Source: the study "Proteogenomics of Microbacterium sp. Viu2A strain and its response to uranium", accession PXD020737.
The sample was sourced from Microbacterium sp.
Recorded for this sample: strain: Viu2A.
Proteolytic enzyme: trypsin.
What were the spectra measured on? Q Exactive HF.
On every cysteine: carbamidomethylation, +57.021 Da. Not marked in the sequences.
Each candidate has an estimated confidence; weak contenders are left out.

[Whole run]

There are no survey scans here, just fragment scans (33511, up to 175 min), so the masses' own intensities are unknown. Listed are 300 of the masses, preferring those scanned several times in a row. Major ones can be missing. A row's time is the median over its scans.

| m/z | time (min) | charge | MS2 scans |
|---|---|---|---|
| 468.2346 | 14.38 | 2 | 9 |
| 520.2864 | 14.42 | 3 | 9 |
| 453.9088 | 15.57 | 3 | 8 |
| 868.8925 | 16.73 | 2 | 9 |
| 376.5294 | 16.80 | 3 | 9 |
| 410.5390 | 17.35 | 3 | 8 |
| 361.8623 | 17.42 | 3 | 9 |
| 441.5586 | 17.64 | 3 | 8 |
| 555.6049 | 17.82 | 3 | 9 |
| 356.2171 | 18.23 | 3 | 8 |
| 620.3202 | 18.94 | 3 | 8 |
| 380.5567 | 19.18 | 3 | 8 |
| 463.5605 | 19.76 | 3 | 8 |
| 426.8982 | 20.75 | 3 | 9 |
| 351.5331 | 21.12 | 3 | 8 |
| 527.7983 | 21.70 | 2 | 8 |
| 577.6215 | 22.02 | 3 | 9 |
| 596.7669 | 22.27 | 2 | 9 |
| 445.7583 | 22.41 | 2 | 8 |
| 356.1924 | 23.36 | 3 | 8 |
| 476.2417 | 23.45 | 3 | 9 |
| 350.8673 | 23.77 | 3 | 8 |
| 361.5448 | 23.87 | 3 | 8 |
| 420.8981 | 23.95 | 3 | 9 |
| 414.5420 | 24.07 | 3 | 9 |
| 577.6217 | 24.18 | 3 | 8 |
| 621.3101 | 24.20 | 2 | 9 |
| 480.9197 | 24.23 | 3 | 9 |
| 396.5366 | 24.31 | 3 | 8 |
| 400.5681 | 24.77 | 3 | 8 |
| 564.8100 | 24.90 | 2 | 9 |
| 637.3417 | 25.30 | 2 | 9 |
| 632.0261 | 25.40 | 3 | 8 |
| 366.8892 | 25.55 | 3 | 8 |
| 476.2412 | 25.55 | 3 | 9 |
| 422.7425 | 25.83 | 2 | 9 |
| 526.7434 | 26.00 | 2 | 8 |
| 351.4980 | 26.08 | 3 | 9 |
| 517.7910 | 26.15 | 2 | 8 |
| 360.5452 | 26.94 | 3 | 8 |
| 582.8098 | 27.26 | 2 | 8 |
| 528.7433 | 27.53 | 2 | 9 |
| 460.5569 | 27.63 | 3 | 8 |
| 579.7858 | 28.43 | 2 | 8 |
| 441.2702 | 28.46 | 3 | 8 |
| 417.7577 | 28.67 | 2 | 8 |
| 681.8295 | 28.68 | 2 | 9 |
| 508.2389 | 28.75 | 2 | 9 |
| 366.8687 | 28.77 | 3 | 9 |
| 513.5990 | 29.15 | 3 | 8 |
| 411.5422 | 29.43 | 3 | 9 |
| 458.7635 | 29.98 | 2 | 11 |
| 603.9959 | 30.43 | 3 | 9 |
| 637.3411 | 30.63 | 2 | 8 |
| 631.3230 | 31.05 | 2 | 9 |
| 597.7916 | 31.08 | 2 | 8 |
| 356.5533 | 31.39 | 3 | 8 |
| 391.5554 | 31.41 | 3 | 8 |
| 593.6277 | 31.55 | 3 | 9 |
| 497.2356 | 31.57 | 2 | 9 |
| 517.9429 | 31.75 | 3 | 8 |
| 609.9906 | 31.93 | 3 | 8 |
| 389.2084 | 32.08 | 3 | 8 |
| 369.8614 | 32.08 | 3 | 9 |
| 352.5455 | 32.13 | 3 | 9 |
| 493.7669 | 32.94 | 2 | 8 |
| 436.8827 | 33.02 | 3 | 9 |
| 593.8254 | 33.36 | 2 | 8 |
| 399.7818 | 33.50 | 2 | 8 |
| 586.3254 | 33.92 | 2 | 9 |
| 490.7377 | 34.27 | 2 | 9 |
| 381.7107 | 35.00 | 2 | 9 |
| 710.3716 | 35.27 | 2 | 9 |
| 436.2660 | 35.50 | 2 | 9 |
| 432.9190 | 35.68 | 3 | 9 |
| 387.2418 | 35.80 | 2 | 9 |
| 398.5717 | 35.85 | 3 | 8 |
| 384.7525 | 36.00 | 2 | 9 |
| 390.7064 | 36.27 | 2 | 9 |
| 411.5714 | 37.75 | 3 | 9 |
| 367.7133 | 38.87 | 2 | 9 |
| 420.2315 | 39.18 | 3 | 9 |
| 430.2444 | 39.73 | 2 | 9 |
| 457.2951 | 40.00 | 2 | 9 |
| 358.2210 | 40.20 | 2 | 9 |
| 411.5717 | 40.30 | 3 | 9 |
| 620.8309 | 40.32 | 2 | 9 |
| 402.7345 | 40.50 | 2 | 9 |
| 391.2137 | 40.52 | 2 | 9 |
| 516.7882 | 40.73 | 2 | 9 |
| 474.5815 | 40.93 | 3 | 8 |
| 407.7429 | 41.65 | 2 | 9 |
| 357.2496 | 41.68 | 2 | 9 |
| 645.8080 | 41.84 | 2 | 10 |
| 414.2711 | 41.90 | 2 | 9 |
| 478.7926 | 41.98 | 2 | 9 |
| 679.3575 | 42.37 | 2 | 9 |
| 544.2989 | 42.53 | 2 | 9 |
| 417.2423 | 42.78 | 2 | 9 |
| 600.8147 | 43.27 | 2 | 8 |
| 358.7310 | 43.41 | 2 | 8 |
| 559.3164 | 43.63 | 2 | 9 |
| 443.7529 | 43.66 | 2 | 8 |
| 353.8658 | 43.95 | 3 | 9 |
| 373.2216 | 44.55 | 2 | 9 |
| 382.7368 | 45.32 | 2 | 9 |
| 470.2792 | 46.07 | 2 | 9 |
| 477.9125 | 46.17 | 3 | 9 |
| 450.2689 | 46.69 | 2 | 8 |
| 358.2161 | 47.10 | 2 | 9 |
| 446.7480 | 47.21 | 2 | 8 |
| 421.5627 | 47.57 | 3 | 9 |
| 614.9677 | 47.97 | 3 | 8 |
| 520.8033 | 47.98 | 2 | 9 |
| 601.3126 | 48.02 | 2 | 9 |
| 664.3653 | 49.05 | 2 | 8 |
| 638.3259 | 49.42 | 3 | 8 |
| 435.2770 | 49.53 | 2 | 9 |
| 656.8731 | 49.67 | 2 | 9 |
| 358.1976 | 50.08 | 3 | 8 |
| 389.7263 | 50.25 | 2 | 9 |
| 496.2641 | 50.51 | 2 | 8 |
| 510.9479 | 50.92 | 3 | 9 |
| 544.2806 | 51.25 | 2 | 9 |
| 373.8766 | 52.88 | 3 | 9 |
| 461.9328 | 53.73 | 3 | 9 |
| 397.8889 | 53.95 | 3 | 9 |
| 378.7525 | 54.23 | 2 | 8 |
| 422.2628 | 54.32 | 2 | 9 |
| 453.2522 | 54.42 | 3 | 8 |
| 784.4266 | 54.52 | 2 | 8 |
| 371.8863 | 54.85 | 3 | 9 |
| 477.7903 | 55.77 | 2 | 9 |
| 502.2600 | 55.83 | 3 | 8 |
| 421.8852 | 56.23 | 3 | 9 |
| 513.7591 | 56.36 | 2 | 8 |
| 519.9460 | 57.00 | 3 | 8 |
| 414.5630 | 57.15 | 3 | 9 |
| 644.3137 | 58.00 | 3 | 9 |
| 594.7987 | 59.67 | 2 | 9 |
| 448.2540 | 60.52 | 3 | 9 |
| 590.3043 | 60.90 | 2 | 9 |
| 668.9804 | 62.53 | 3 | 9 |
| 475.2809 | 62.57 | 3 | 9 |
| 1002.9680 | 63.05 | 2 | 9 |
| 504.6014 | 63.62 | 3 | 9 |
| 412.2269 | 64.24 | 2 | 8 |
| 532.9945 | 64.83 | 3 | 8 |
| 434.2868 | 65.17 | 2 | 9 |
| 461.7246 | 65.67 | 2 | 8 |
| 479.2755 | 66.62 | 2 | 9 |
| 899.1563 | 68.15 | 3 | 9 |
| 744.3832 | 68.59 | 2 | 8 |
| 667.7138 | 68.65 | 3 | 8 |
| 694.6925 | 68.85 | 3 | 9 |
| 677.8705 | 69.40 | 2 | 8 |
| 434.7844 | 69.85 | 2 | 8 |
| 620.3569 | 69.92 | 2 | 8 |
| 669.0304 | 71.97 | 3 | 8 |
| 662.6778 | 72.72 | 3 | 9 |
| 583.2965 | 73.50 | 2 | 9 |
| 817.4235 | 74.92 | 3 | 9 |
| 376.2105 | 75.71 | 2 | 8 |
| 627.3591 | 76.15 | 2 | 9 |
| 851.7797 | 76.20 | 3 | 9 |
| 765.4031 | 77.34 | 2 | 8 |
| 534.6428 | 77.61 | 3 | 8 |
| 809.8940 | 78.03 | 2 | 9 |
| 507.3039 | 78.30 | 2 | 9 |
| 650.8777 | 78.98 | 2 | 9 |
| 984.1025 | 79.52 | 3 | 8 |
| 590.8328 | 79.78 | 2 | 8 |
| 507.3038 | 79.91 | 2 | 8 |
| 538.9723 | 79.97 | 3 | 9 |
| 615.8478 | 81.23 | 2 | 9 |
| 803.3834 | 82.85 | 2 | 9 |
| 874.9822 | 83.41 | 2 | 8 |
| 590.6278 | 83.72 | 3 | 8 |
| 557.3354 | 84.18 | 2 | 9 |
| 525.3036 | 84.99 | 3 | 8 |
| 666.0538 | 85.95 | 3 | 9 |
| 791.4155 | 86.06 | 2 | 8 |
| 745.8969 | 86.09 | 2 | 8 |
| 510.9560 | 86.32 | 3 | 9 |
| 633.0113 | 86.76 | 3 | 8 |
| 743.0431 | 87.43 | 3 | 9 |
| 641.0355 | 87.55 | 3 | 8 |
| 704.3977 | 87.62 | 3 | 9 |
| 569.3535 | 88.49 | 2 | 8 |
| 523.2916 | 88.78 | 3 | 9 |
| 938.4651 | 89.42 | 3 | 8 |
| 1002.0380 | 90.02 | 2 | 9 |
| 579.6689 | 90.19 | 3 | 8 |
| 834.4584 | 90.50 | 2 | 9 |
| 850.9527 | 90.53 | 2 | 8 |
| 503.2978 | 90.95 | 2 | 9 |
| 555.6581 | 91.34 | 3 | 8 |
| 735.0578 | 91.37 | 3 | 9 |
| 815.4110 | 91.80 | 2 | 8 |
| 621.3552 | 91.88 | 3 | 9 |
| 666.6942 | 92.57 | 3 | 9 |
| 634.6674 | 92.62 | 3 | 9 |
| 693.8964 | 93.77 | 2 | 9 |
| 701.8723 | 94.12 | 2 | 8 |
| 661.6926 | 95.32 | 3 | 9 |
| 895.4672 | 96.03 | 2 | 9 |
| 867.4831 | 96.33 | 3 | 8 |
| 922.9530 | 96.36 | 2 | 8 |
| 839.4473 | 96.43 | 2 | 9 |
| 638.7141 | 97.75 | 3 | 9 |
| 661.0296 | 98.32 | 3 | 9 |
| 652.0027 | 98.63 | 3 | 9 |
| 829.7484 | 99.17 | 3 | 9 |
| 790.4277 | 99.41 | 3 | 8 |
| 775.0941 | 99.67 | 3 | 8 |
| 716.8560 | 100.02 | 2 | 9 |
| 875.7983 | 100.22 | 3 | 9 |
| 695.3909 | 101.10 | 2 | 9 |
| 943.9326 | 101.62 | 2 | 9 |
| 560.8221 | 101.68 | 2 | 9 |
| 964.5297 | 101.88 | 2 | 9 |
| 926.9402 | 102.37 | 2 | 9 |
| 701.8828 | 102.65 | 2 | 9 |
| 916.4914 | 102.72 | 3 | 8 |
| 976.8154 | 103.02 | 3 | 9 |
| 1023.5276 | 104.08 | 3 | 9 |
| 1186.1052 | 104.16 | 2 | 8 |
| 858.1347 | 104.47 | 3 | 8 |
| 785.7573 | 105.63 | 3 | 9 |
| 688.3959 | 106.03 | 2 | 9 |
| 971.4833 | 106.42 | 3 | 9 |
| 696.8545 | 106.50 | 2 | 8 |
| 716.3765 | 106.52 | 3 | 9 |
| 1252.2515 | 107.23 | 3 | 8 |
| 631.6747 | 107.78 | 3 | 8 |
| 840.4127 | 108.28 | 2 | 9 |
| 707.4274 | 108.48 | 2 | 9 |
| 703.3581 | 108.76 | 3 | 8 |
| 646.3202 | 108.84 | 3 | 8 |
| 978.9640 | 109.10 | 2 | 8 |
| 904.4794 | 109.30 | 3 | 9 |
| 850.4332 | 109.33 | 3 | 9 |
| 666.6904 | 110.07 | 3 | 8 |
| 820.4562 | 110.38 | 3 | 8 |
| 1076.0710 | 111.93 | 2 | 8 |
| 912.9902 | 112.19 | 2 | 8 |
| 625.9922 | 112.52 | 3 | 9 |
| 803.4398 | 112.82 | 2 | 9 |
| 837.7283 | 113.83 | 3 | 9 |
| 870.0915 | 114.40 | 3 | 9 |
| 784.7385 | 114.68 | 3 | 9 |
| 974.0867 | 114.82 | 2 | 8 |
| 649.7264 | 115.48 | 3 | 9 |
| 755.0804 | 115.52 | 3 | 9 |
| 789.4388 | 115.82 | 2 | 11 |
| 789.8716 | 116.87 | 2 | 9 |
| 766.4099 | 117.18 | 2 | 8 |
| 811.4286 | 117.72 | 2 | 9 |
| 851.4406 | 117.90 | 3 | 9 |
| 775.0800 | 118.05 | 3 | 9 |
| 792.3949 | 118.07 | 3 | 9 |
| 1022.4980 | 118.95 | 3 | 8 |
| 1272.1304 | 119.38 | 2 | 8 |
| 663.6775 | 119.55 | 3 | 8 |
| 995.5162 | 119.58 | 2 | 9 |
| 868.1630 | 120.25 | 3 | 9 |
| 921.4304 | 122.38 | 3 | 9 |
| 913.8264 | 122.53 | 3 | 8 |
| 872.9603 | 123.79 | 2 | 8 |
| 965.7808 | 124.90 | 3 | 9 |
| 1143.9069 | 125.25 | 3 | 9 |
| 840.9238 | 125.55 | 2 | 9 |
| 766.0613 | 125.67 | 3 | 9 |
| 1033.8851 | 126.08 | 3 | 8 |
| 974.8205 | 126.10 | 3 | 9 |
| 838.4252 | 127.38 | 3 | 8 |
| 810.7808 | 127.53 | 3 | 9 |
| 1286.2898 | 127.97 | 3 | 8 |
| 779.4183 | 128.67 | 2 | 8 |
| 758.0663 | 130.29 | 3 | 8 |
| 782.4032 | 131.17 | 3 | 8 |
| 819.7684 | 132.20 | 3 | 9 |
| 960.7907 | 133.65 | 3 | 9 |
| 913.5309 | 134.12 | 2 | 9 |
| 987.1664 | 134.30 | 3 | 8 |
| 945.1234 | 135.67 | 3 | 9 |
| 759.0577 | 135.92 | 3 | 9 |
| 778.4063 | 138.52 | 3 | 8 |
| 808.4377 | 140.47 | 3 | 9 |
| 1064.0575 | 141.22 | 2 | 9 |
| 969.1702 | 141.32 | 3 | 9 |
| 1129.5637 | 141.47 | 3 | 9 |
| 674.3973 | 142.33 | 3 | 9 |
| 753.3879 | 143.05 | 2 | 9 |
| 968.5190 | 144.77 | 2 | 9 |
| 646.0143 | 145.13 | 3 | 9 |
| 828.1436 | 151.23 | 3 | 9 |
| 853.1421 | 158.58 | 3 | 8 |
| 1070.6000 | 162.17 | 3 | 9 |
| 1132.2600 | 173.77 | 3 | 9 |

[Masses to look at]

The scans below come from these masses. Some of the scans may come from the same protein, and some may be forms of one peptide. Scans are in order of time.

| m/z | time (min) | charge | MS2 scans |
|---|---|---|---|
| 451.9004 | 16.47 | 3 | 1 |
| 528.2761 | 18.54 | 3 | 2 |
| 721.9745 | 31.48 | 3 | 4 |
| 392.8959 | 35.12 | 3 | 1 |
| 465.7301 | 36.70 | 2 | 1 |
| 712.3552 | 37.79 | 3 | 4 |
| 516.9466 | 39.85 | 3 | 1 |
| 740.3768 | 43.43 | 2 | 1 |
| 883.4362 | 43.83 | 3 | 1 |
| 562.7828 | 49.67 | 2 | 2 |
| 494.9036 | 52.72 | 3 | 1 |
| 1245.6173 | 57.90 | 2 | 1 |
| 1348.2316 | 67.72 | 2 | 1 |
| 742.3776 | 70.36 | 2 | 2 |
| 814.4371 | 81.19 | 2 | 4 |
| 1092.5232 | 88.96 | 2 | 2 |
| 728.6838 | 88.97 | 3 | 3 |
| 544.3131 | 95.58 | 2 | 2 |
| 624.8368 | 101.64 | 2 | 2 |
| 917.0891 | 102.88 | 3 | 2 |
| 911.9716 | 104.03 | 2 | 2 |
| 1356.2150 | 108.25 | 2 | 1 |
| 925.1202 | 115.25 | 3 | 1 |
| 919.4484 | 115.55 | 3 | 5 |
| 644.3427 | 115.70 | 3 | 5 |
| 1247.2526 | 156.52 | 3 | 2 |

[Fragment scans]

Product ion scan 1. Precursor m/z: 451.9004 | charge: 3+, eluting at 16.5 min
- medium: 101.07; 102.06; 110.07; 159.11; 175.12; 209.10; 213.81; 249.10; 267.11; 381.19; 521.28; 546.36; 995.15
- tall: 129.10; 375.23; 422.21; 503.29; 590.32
ID: AHGGVVNESQTVR
Match confidence: secure
Source protein: TrkH family potassium uptake protein (NMQ05_03630, A0ACD4B8P6, Microbacterium maritypicum)
Ion assignments: 175.12: y(1); 375.23: y(3); 503.29: y(4); 590.32: y(5); 209.10: b(2); 422.21: b(5); 521.28: b(6); 101.07: Imm-Q; 102.06: Imm-E; 110.07: Imm-H

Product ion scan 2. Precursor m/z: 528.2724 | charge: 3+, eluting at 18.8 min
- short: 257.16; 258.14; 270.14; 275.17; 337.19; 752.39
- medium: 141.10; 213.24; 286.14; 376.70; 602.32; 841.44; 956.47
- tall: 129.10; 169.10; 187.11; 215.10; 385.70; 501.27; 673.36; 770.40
ID: VTGGTVASPGDYRFR
Match confidence: uncertain
Source protein: Uncharacterized protein (NS220_10375, A0A147EWG9, Microbacterium testaceum), if the peptide is right
Ion assignments: 258.14: b(3); 673.36: b(8); 770.40: b(9); 752.39: b(9)-H2O
Further peaks fit a co-eluting peptide: VDAPATPEQK, 2+, precursor 528.27. Ions: 215.10: b(2); 275.17: y(2); 286.14: b(3); 501.27: y(4); 602.32: y(5); 841.44: y(8); 956.47: y(9)

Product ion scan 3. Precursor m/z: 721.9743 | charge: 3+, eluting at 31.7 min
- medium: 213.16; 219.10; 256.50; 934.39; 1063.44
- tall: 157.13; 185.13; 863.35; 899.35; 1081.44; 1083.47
ID: LASSASHAGDADPYRTDDDAE
Match confidence: uncertain
Source protein: 30S ribosome-binding factor RbfA (rbfA, A0ACD4B1Y6, Microbacterium maritypicum), if the peptide is right
Ion assignments: 219.10: y(2); 1081.44: y(9); 185.13: b(2); 1083.47: b(12); 1063.44: y(9)-H2O; 157.13: a(2)

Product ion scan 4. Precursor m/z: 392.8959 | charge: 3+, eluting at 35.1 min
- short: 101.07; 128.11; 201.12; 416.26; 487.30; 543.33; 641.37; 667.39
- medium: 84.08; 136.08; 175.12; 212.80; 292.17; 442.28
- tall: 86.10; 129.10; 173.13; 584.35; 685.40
ID: SIYKTPAQLR
Match confidence: secure
Source protein: Methionine aminopeptidase (map_1, A0A4Y4B157, Microbacterium maritypicum)
Ion assignments: 175.12: y(1); 416.26: y(3); 487.30: y(4); 584.35: y(5); 685.40: y(6); 201.12: b(2); 667.39: y(6)-H2O; 173.13: a(2); 292.17: internal YK; 84.08: Imm-K-NH3; 86.10: Imm-L/I; 101.07: Imm-Q; 136.08: Imm-Y

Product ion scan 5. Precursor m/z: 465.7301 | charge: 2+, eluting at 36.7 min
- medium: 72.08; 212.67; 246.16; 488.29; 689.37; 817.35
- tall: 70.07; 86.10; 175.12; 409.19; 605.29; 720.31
ID: LPDDLSDR
Match confidence: secure
Source protein: Uracil phosphoribosyltransferase (upp, A0ACD4B8R1, Microbacterium maritypicum)
Ion assignments: 175.12: y(1); 605.29: y(5); 720.31: y(6); 409.19: y(7)(2+); 70.07: Imm-P; 86.10: Imm-L/I

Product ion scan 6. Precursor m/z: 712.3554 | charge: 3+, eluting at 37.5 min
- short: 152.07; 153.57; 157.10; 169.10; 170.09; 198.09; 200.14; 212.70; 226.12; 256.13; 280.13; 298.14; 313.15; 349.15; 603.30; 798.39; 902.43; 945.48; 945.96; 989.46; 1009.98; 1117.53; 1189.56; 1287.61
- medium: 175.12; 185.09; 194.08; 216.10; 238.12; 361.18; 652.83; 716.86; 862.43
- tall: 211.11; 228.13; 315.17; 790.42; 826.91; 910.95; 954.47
ID: VQSPAGYQVAQTDATTRGER
Match confidence: secure
Source protein: Isopeptide-forming domain-containing fimbrial protein (F6W70_16090, A0AAD3WZC3, Microbacterium maritypicum)
Ion assignments: 175.12: y(1); 361.18: y(3); 790.42: y(7); 603.30: y(11)(2+); 652.83: y(12)(2+); 716.86: y(13)(2+); 798.39: y(14)(2+); 826.91: y(15)(2+); 862.43: y(16)(2+); 910.95: y(17)(2+); 954.47: y(18)(2+); 228.13: b(2); 315.17: b(3); 989.46: y(9)-NH3; 1117.53: y(10)-NH3; 902.43: y(17)-NH3(2+); 945.96: y(18)-NH3(2+); 1009.98: y(19)-NH3(2+); 211.11: b(2)-NH3; 298.14: b(3)-NH3; 200.14: a(2); 157.10: internal SP-CO; 169.10: internal PA; 185.09: internal SP; 198.09: internal QS-H2O; 216.10: internal QS; 226.12: internal PAG; 238.12: internal SPA-H2O; 256.13: internal SPA; 313.15: internal QSP; 349.15: internal GYQ

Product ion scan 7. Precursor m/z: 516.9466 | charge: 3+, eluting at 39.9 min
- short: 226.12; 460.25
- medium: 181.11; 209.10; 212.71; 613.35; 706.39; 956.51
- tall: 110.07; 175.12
ID: HADLRPGATAVIGDR
Match confidence: probable
Source protein: Isopeptide-forming domain-containing fimbrial protein (F6W70_16090, A0AAD3WZC3, Microbacterium maritypicum)
Ion assignments: 175.12: y(1); 460.25: y(4); 956.51: y(10); 613.35: y(12)(2+); 706.39: y(14)(2+); 209.10: b(2); 181.11: a(2); 226.12: internal PGA; 110.07: Imm-H

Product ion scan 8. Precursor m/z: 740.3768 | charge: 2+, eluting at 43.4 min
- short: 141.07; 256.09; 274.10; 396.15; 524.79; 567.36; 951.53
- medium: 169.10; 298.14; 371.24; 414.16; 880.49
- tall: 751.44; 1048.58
ID: GTDGTPAEPSPVPVR
Match confidence: secure
Source protein: Endolytic murein transglycosylase (mltG, A0AAD3X4Y1, Microbacterium maritypicum)
Ion assignments: 371.24: y(3); 567.36: y(5); 751.44: y(7); 880.49: y(8); 951.53: y(9); 1048.58: y(10); 524.79: y(10)(2+); 274.10: b(3); 141.07: b(2)-H2O; 256.09: b(3)-H2O; 414.16: b(5)-H2O; 169.10: internal PA; 298.14: internal PAE

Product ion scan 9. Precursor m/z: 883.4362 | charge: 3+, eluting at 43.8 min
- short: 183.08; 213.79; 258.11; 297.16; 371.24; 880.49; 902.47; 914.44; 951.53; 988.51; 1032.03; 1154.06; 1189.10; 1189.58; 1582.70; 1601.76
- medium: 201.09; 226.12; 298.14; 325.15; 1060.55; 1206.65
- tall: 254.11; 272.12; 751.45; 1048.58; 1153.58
Against scan 8, this peptide measures about 1168.55 Da heavier. The peaks in common include that scan's y(3), y(7), y(8), y(9) and y(10).
ID: EAAAGEGSATPARGTDGTPAEPSPVPVR
Match confidence: probable
Source protein: Endolytic murein transglycosylase (mltG, A0AAD3X4Y1, Microbacterium maritypicum)
Ion assignments: 371.24: y(3); 751.45: y(7); 880.49: y(8); 951.53: y(9); 1048.58: y(10); 1206.65: y(12); 902.47: y(18)(2+); 988.51: y(20)(2+); 1032.03: y(21)(2+); 1060.55: y(22)(2+); 1153.58: y(24)(2+); 1189.10: y(25)(2+); 201.09: b(2); 272.12: b(3); 183.08: b(2)-H2O; 254.11: b(3)-H2O; 325.15: b(4)-H2O; 1582.70: b(18)-H2O; 258.11: internal AGE; 298.14: internal PAE

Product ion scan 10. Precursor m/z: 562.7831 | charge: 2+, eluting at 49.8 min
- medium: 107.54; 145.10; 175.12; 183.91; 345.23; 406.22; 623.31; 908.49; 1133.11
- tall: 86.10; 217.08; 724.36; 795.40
ID: TDLATYDAVR
Match confidence: secure
Source protein: Mandelate racemase/muconate lactonizing enzyme family protein (NMQ05_06040, A0ACD4B9G3, Microbacterium maritypicum)
Ion assignments: 175.12: y(1); 345.23: y(3); 623.31: y(5); 724.36: y(6); 795.40: y(7); 908.49: y(8); 217.08: b(2); 86.10: Imm-L/I

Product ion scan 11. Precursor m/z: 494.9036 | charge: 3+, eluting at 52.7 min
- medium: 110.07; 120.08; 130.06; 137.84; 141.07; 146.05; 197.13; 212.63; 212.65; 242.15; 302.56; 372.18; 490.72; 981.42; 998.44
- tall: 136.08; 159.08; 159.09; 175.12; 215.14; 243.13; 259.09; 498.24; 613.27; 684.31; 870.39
ID: IEEIQWADAHDR
Match confidence: secure
Source protein: Sugar ABC transporter substrate-binding protein (F6W70_13475, A0AAD3ZYE5, Microbacterium maritypicum)
Ion assignments: 175.12: y(1); 498.24: y(4); 613.27: y(5); 684.31: y(6); 870.39: y(7); 998.44: y(8); 243.13: b(2); 372.18: b(3); 981.42: y(8)-NH3; 490.72: y(8)-H2O(2+); 215.14: a(2); 242.15: internal IQ; 259.09: internal EE; 110.07: Imm-H; 159.09: Imm-W

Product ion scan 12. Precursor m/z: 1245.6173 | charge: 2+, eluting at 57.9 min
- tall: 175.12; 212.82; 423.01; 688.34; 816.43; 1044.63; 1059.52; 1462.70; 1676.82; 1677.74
ID: VVSGQTEISQTATEGWKAENAQR
Match confidence: uncertain
Source protein: Sugar ABC transporter substrate-binding protein (xylF, A0A4Y4BA09, Microbacterium maritypicum), if the peptide is right
Ion assignments: 175.12: y(1); 688.34: y(6); 816.43: y(7); 1059.52: y(9); 1676.82: y(15)

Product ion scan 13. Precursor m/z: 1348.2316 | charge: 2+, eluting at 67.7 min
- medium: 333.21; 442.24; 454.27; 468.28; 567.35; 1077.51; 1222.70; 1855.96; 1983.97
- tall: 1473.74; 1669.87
ID: AIITSVQGAGKPVPVVTGQDSEVESVK
Match confidence: uncertain
Source protein: Sugar ABC transporter substrate-binding protein (xylF, A0A4Y4BA09, Microbacterium maritypicum), if the peptide is right
Ion assignments: 333.21: y(3); 1077.51: y(10); 1473.74: y(14); 1669.87: y(16); 1222.70: b(13); 468.28: b(5)-H2O; 567.35: b(6)-H2O; 454.27: internal PVVTG

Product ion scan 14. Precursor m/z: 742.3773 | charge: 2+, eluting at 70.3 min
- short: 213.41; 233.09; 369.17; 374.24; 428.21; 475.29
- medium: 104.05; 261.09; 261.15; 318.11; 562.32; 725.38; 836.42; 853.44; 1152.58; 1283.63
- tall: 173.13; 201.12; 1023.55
ID: SIMEGIQYSTINK
Match confidence: secure
Source protein: Sugar ABC transporter substrate-binding protein (xylF, A0A4Y4BA09, Microbacterium maritypicum)
Ion assignments: 261.15: y(2); 374.24: y(3); 475.29: y(4); 562.32: y(5); 725.38: y(6); 853.44: y(7); 1023.55: y(9); 1152.58: y(10); 1283.63: y(11); 201.12: b(2); 836.42: y(7)-NH3; 173.13: a(2); 233.09: internal ME-CO; 261.09: internal ME; 318.11: internal MEG; 104.05: Imm-M

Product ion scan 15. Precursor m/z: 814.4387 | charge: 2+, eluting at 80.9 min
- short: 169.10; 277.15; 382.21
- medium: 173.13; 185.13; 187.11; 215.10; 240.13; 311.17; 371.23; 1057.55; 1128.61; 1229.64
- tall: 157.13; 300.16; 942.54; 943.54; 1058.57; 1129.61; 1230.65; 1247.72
ID: AIDVTADPVATLQSAR
Match confidence: probable
Source protein: PF03932 family protein CutC (cutC, A0AAJ5VAC6, Microbacterium maritypicum)
Ion assignments: 942.54: y(9); 1057.55: y(10); 1128.61: y(11); 1229.64: y(12); 185.13: b(2); 300.16: b(3); 157.13: a(2)

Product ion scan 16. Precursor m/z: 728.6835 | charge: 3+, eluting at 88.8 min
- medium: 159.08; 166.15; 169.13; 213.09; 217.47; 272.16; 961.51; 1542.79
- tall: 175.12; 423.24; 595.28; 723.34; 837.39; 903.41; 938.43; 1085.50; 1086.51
ID: TGLQPDYAGPVFTNQGDTFR
Match confidence: secure
Source protein: Isopeptide-forming domain-containing fimbrial protein (F6W70_16090, A0AAD3WZC3, Microbacterium maritypicum)
Ion assignments: 175.12: y(1); 423.24: y(3); 595.28: y(5); 723.34: y(6); 837.39: y(7); 938.43: y(8); 1085.50: y(9); 159.08: b(2); 272.16: b(3); 213.09: internal PD

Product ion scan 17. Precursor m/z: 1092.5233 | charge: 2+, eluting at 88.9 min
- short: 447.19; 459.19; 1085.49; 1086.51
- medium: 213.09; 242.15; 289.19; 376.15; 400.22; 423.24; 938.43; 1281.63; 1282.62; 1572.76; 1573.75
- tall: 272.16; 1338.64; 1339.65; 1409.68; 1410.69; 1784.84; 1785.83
The same neutral mass as scan 16, in a different charge state and at about the same time. The peaks in common include scan 16's b(3), y(3), y(8) and y(9).
ID: TGLQPDYAGPVFTNQGDTFR
Match confidence: probable
Source protein: Isopeptide-forming domain-containing fimbrial protein (F6W70_16090, A0AAD3WZC3, Microbacterium maritypicum)
Ion assignments: 423.24: y(3); 938.43: y(8); 1085.49: y(9); 1281.63: y(11); 1338.64: y(12); 1409.68: y(13); 1572.76: y(14); 1784.84: y(16); 272.16: b(3); 400.22: b(4); 213.09: internal PD; 242.15: internal LQ; 376.15: internal PDY; 447.19: internal PDYA; 1339.65: y(12) 13C; 1410.69: y(13) 13C

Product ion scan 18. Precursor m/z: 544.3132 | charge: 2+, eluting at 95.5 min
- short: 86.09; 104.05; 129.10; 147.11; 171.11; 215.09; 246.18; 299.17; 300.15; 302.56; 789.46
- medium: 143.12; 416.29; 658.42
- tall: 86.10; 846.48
ID: AGLGMLEGLVK
Match confidence: secure
Source protein: Uracil phosphoribosyltransferase (upp, A0ACD4B8R1, Microbacterium maritypicum)
Ion assignments: 147.11: y(1); 246.18: y(2); 416.29: y(4); 658.42: y(6); 789.46: y(7); 846.48: y(8); 299.17: b(4); 129.10: y(1)-H2O; 143.12: internal GL-CO; 171.11: internal GL; 300.15: internal LEG; 86.10: Imm-L/I; 104.05: Imm-M

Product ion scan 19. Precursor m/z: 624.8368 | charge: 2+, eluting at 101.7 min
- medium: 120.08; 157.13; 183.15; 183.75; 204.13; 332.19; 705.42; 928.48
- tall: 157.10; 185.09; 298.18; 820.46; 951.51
ID: SPLMDIFIQGK
Match confidence: secure
Source protein: Extracellular solute-binding protein (F6W70_16280, A0AAD3ZXR0, Microbacterium maritypicum)
Ion assignments: 204.13: y(2); 332.19: y(3); 705.42: y(6); 820.46: y(7); 951.51: y(8); 185.09: b(2); 298.18: b(3); 157.10: a(2); 120.08: Imm-F

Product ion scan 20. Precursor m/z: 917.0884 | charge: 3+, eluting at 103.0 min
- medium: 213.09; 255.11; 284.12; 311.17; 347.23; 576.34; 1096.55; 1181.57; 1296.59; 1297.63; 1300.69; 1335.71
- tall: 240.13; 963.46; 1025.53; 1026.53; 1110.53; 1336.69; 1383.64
ID: GTNPDASAFYDKVSDAFEEETGATVK
Match confidence: probable
Source protein: Sugar ABC transporter substrate-binding protein (F6W70_13475, A0AAD3ZYE5, Microbacterium maritypicum)
Ion assignments: 347.23: y(3); 576.34: y(6); 963.46: y(9); 1110.53: y(10); 1181.57: y(11); 1296.59: y(12); 1383.64: y(13); 255.11: b(3)-H2O; 213.09: internal PD; 284.12: internal PDA

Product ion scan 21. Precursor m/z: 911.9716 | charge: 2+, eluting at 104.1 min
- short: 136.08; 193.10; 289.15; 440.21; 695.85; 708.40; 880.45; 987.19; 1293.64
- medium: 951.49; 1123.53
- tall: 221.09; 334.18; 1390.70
ID: GYIVPGLGDAGDRLYGTV
Match confidence: probable
Source protein: Uracil phosphoribosyltransferase (upp, A0ACD4B8R1, Microbacterium maritypicum)
Ion assignments: 708.40: y(6); 880.45: y(8); 951.49: y(9); 1123.53: y(11); 1293.64: y(13); 1390.70: y(14); 695.85: y(14)(2+); 221.09: b(2); 334.18: b(3); 193.10: a(2); 440.21: internal PGLGD; 136.08: Imm-Y

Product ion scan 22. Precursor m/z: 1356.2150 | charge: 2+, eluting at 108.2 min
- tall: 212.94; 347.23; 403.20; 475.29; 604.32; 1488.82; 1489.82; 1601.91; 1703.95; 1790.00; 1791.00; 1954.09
Relative to scan 14, the neutral mass is about 1227.68 Da heavier. Moved by the same mass: scan 14's y(2) to 1488.82 (y(13) here), y(3) to 1601.91 (y(14) here), y(5) to 1790.00 (y(16) here).
ID: SIMEGIQYSTINKDTTLLVEQSIK
Match confidence: probable
Source protein: Sugar ABC transporter substrate-binding protein (xylF, A0A4Y4BA09, Microbacterium maritypicum)
Ion assignments: 347.23: y(3); 475.29: y(4); 604.32: y(5); 1488.82: y(13); 1601.91: y(14); 1790.00: y(16); 1489.82: y(13) 13C; 1791.00: y(16) 13C

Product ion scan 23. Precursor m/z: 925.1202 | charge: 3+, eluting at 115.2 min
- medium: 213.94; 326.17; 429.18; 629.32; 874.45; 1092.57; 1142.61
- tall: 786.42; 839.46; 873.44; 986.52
ID: M(ox)DSILTSTYGSETLDGVLSPNDTLAR selected as M+1
Match confidence: uncertain
Source protein: Sugar ABC transporter substrate-binding protein (xylF, A0A4Y4BA09, Microbacterium maritypicum), if the peptide is right
Ion assignments: 873.44: y(8); 986.52: y(9); 1142.61: y(11); 629.32: y(12)(2+)

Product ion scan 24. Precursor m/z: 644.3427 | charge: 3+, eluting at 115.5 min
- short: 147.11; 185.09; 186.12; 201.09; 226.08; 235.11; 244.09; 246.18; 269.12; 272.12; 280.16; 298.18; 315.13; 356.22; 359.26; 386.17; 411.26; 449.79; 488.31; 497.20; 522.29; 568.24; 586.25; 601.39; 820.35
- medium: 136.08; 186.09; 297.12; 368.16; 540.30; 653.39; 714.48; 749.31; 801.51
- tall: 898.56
ID: ENAAEAYANVPSLLEIVK
Match confidence: secure
Source protein: Sugar ABC transporter substrate-binding protein (xylF, A0A4Y4BA09, Microbacterium maritypicum)
Ion assignments: 147.11: y(1); 246.18: y(2); 359.26: y(3); 488.31: y(4); 601.39: y(5); 714.48: y(6); 801.51: y(7); 898.56: y(8); 449.79: y(8)(2+); 244.09: b(2); 315.13: b(3); 386.17: b(4); 586.25: b(6); 749.31: b(7); 820.35: b(8); 226.08: b(2)-H2O; 297.12: b(3)-H2O; 368.16: b(4)-H2O; 497.20: b(5)-H2O; 568.24: b(6)-H2O; 185.09: internal PS; 186.09: internal NA; 201.09: internal AE; 235.11: internal AY; 272.12: internal AAE; 280.16: internal PSL-H2O; 298.18: internal PSL; 356.22: internal LLE; 411.26: internal PSLL; 540.30: internal PSLLE; 653.39: internal PSLLEI; 136.08: Imm-Y

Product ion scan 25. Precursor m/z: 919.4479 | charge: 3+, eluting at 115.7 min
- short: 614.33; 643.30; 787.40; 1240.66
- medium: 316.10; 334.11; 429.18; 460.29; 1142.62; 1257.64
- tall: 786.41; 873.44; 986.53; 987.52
ID: MDSILTSTYGSETLDGVLSPNDTLAR
Match confidence: probable
Source protein: Sugar ABC transporter substrate-binding protein (xylF, A0A4Y4BA09, Microbacterium maritypicum)
Ion assignments: 460.29: y(4); 786.41: y(7); 873.44: y(8); 986.53: y(9); 1142.62: y(11); 1257.64: y(12); 334.11: b(3); 316.10: b(3)-H2O; 429.18: b(4)-H2O

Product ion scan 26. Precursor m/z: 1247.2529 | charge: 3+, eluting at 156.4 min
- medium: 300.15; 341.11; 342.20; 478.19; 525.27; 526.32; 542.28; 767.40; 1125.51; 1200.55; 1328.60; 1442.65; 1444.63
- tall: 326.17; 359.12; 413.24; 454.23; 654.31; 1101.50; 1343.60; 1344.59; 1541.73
ID: none found

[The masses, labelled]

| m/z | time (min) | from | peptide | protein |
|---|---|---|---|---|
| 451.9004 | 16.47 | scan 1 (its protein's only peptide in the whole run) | AHGGVVNESQTVR | TrkH family potassium uptake protein (A0ACD4B8P6) (rests on one peptide) |
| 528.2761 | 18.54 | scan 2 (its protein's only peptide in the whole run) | VTGGTVASPGDYRFR (uncertain) | Uncharacterized protein (A0A147EWG9), if the peptide is right (rests on one peptide) |
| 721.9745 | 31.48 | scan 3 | LASSASHAGDADPYRTDDDAE (uncertain) | rbfA, if the peptide is right |
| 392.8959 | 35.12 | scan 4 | SIYKTPAQLR | Methionine aminopeptidase (A0A4Y4B157) |
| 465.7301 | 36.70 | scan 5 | LPDDLSDR | upp |
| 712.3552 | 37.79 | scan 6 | VQSPAGYQVAQTDATTRGER | Isopeptide-forming domain-containing fimbrial protein (A0AAD3WZC3) |
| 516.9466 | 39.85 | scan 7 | HADLRPGATAVIGDR | Isopeptide-forming domain-containing fimbrial protein (A0AAD3WZC3) |
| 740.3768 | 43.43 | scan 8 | GTDGTPAEPSPVPVR | mltG |
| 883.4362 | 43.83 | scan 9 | EAAAGEGSATPARGTDGTPAEPSPVPVR | mltG |
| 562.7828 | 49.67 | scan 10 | TDLATYDAVR | Mandelate racemase/muconate lactonizing enzyme family protein (A0ACD4B9G3) |
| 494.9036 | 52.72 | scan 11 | IEEIQWADAHDR | Sugar ABC transporter substrate-binding protein (A0AAD3ZYE5) |
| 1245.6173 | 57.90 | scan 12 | VVSGQTEISQTATEGWKAENAQR (uncertain) | xylF, if the peptide is right |
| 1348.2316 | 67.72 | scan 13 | AIITSVQGAGKPVPVVTGQDSEVESVK (uncertain) | xylF, if the peptide is right |
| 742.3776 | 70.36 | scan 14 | SIMEGIQYSTINK | xylF |
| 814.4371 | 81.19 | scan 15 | AIDVTADPVATLQSAR | cutC |
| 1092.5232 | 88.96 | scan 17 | TGLQPDYAGPVFTNQGDTFR | Isopeptide-forming domain-containing fimbrial protein (A0AAD3WZC3) |
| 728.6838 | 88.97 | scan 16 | TGLQPDYAGPVFTNQGDTFR | Isopeptide-forming domain-containing fimbrial protein (A0AAD3WZC3) |
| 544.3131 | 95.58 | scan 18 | AGLGMLEGLVK | upp |
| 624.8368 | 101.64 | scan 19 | SPLMDIFIQGK | Extracellular solute-binding protein (A0AAD3ZXR0) |
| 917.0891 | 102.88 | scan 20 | GTNPDASAFYDKVSDAFEEETGATVK | Sugar ABC transporter substrate-binding protein (A0AAD3ZYE5) |
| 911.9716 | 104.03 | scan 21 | GYIVPGLGDAGDRLYGTV | upp |
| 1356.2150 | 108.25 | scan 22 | SIMEGIQYSTINKDTTLLVEQSIK | xylF |
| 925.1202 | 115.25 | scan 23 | M(ox)DSILTSTYGSETLDGVLSPNDTLAR selected as M+1 (uncertain) | xylF, if the peptide is right |
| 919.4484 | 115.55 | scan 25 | MDSILTSTYGSETLDGVLSPNDTLAR | xylF |
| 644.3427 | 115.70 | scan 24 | ENAAEAYANVPSLLEIVK | xylF |
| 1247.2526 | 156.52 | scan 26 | unknown | - |

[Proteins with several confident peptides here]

- Scans 5, 18 and 21: 3 peptides of Uracil phosphoribosyltransferase (upp, A0ACD4B8R1, Microbacterium maritypicum). These scans cover residues 79-89, 117-124 and 193-210 of its 210 residues.
- Scans 6, 7, 16 and 17: 3 peptides of Isopeptide-forming domain-containing fimbrial protein (F6W70_16090, A0AAD3WZC3, Microbacterium maritypicum). These scans cover residues 297-336 and 1577-1591 of its 1698 residues.
- Scans 8 and 9: 2 peptides of Endolytic murein transglycosylase (mltG, A0AAD3X4Y1, Microbacterium maritypicum). These scans cover residues 49-76 of its 505 residues.
- Scans 11 and 20: 2 peptides of Sugar ABC transporter substrate-binding protein (F6W70_13475, A0AAD3ZYE5, Microbacterium maritypicum). These scans cover residues 45-82 of its 429 residues.
- Scans 14, 22, 24 and 25: 4 peptides of Sugar ABC transporter substrate-binding protein (xylF, A0A4Y4BA09, Microbacterium maritypicum). These scans cover residues 236-261, 289-312 and 351-368 of its 371 residues. Scans 12, 13 and 23 may belong here too.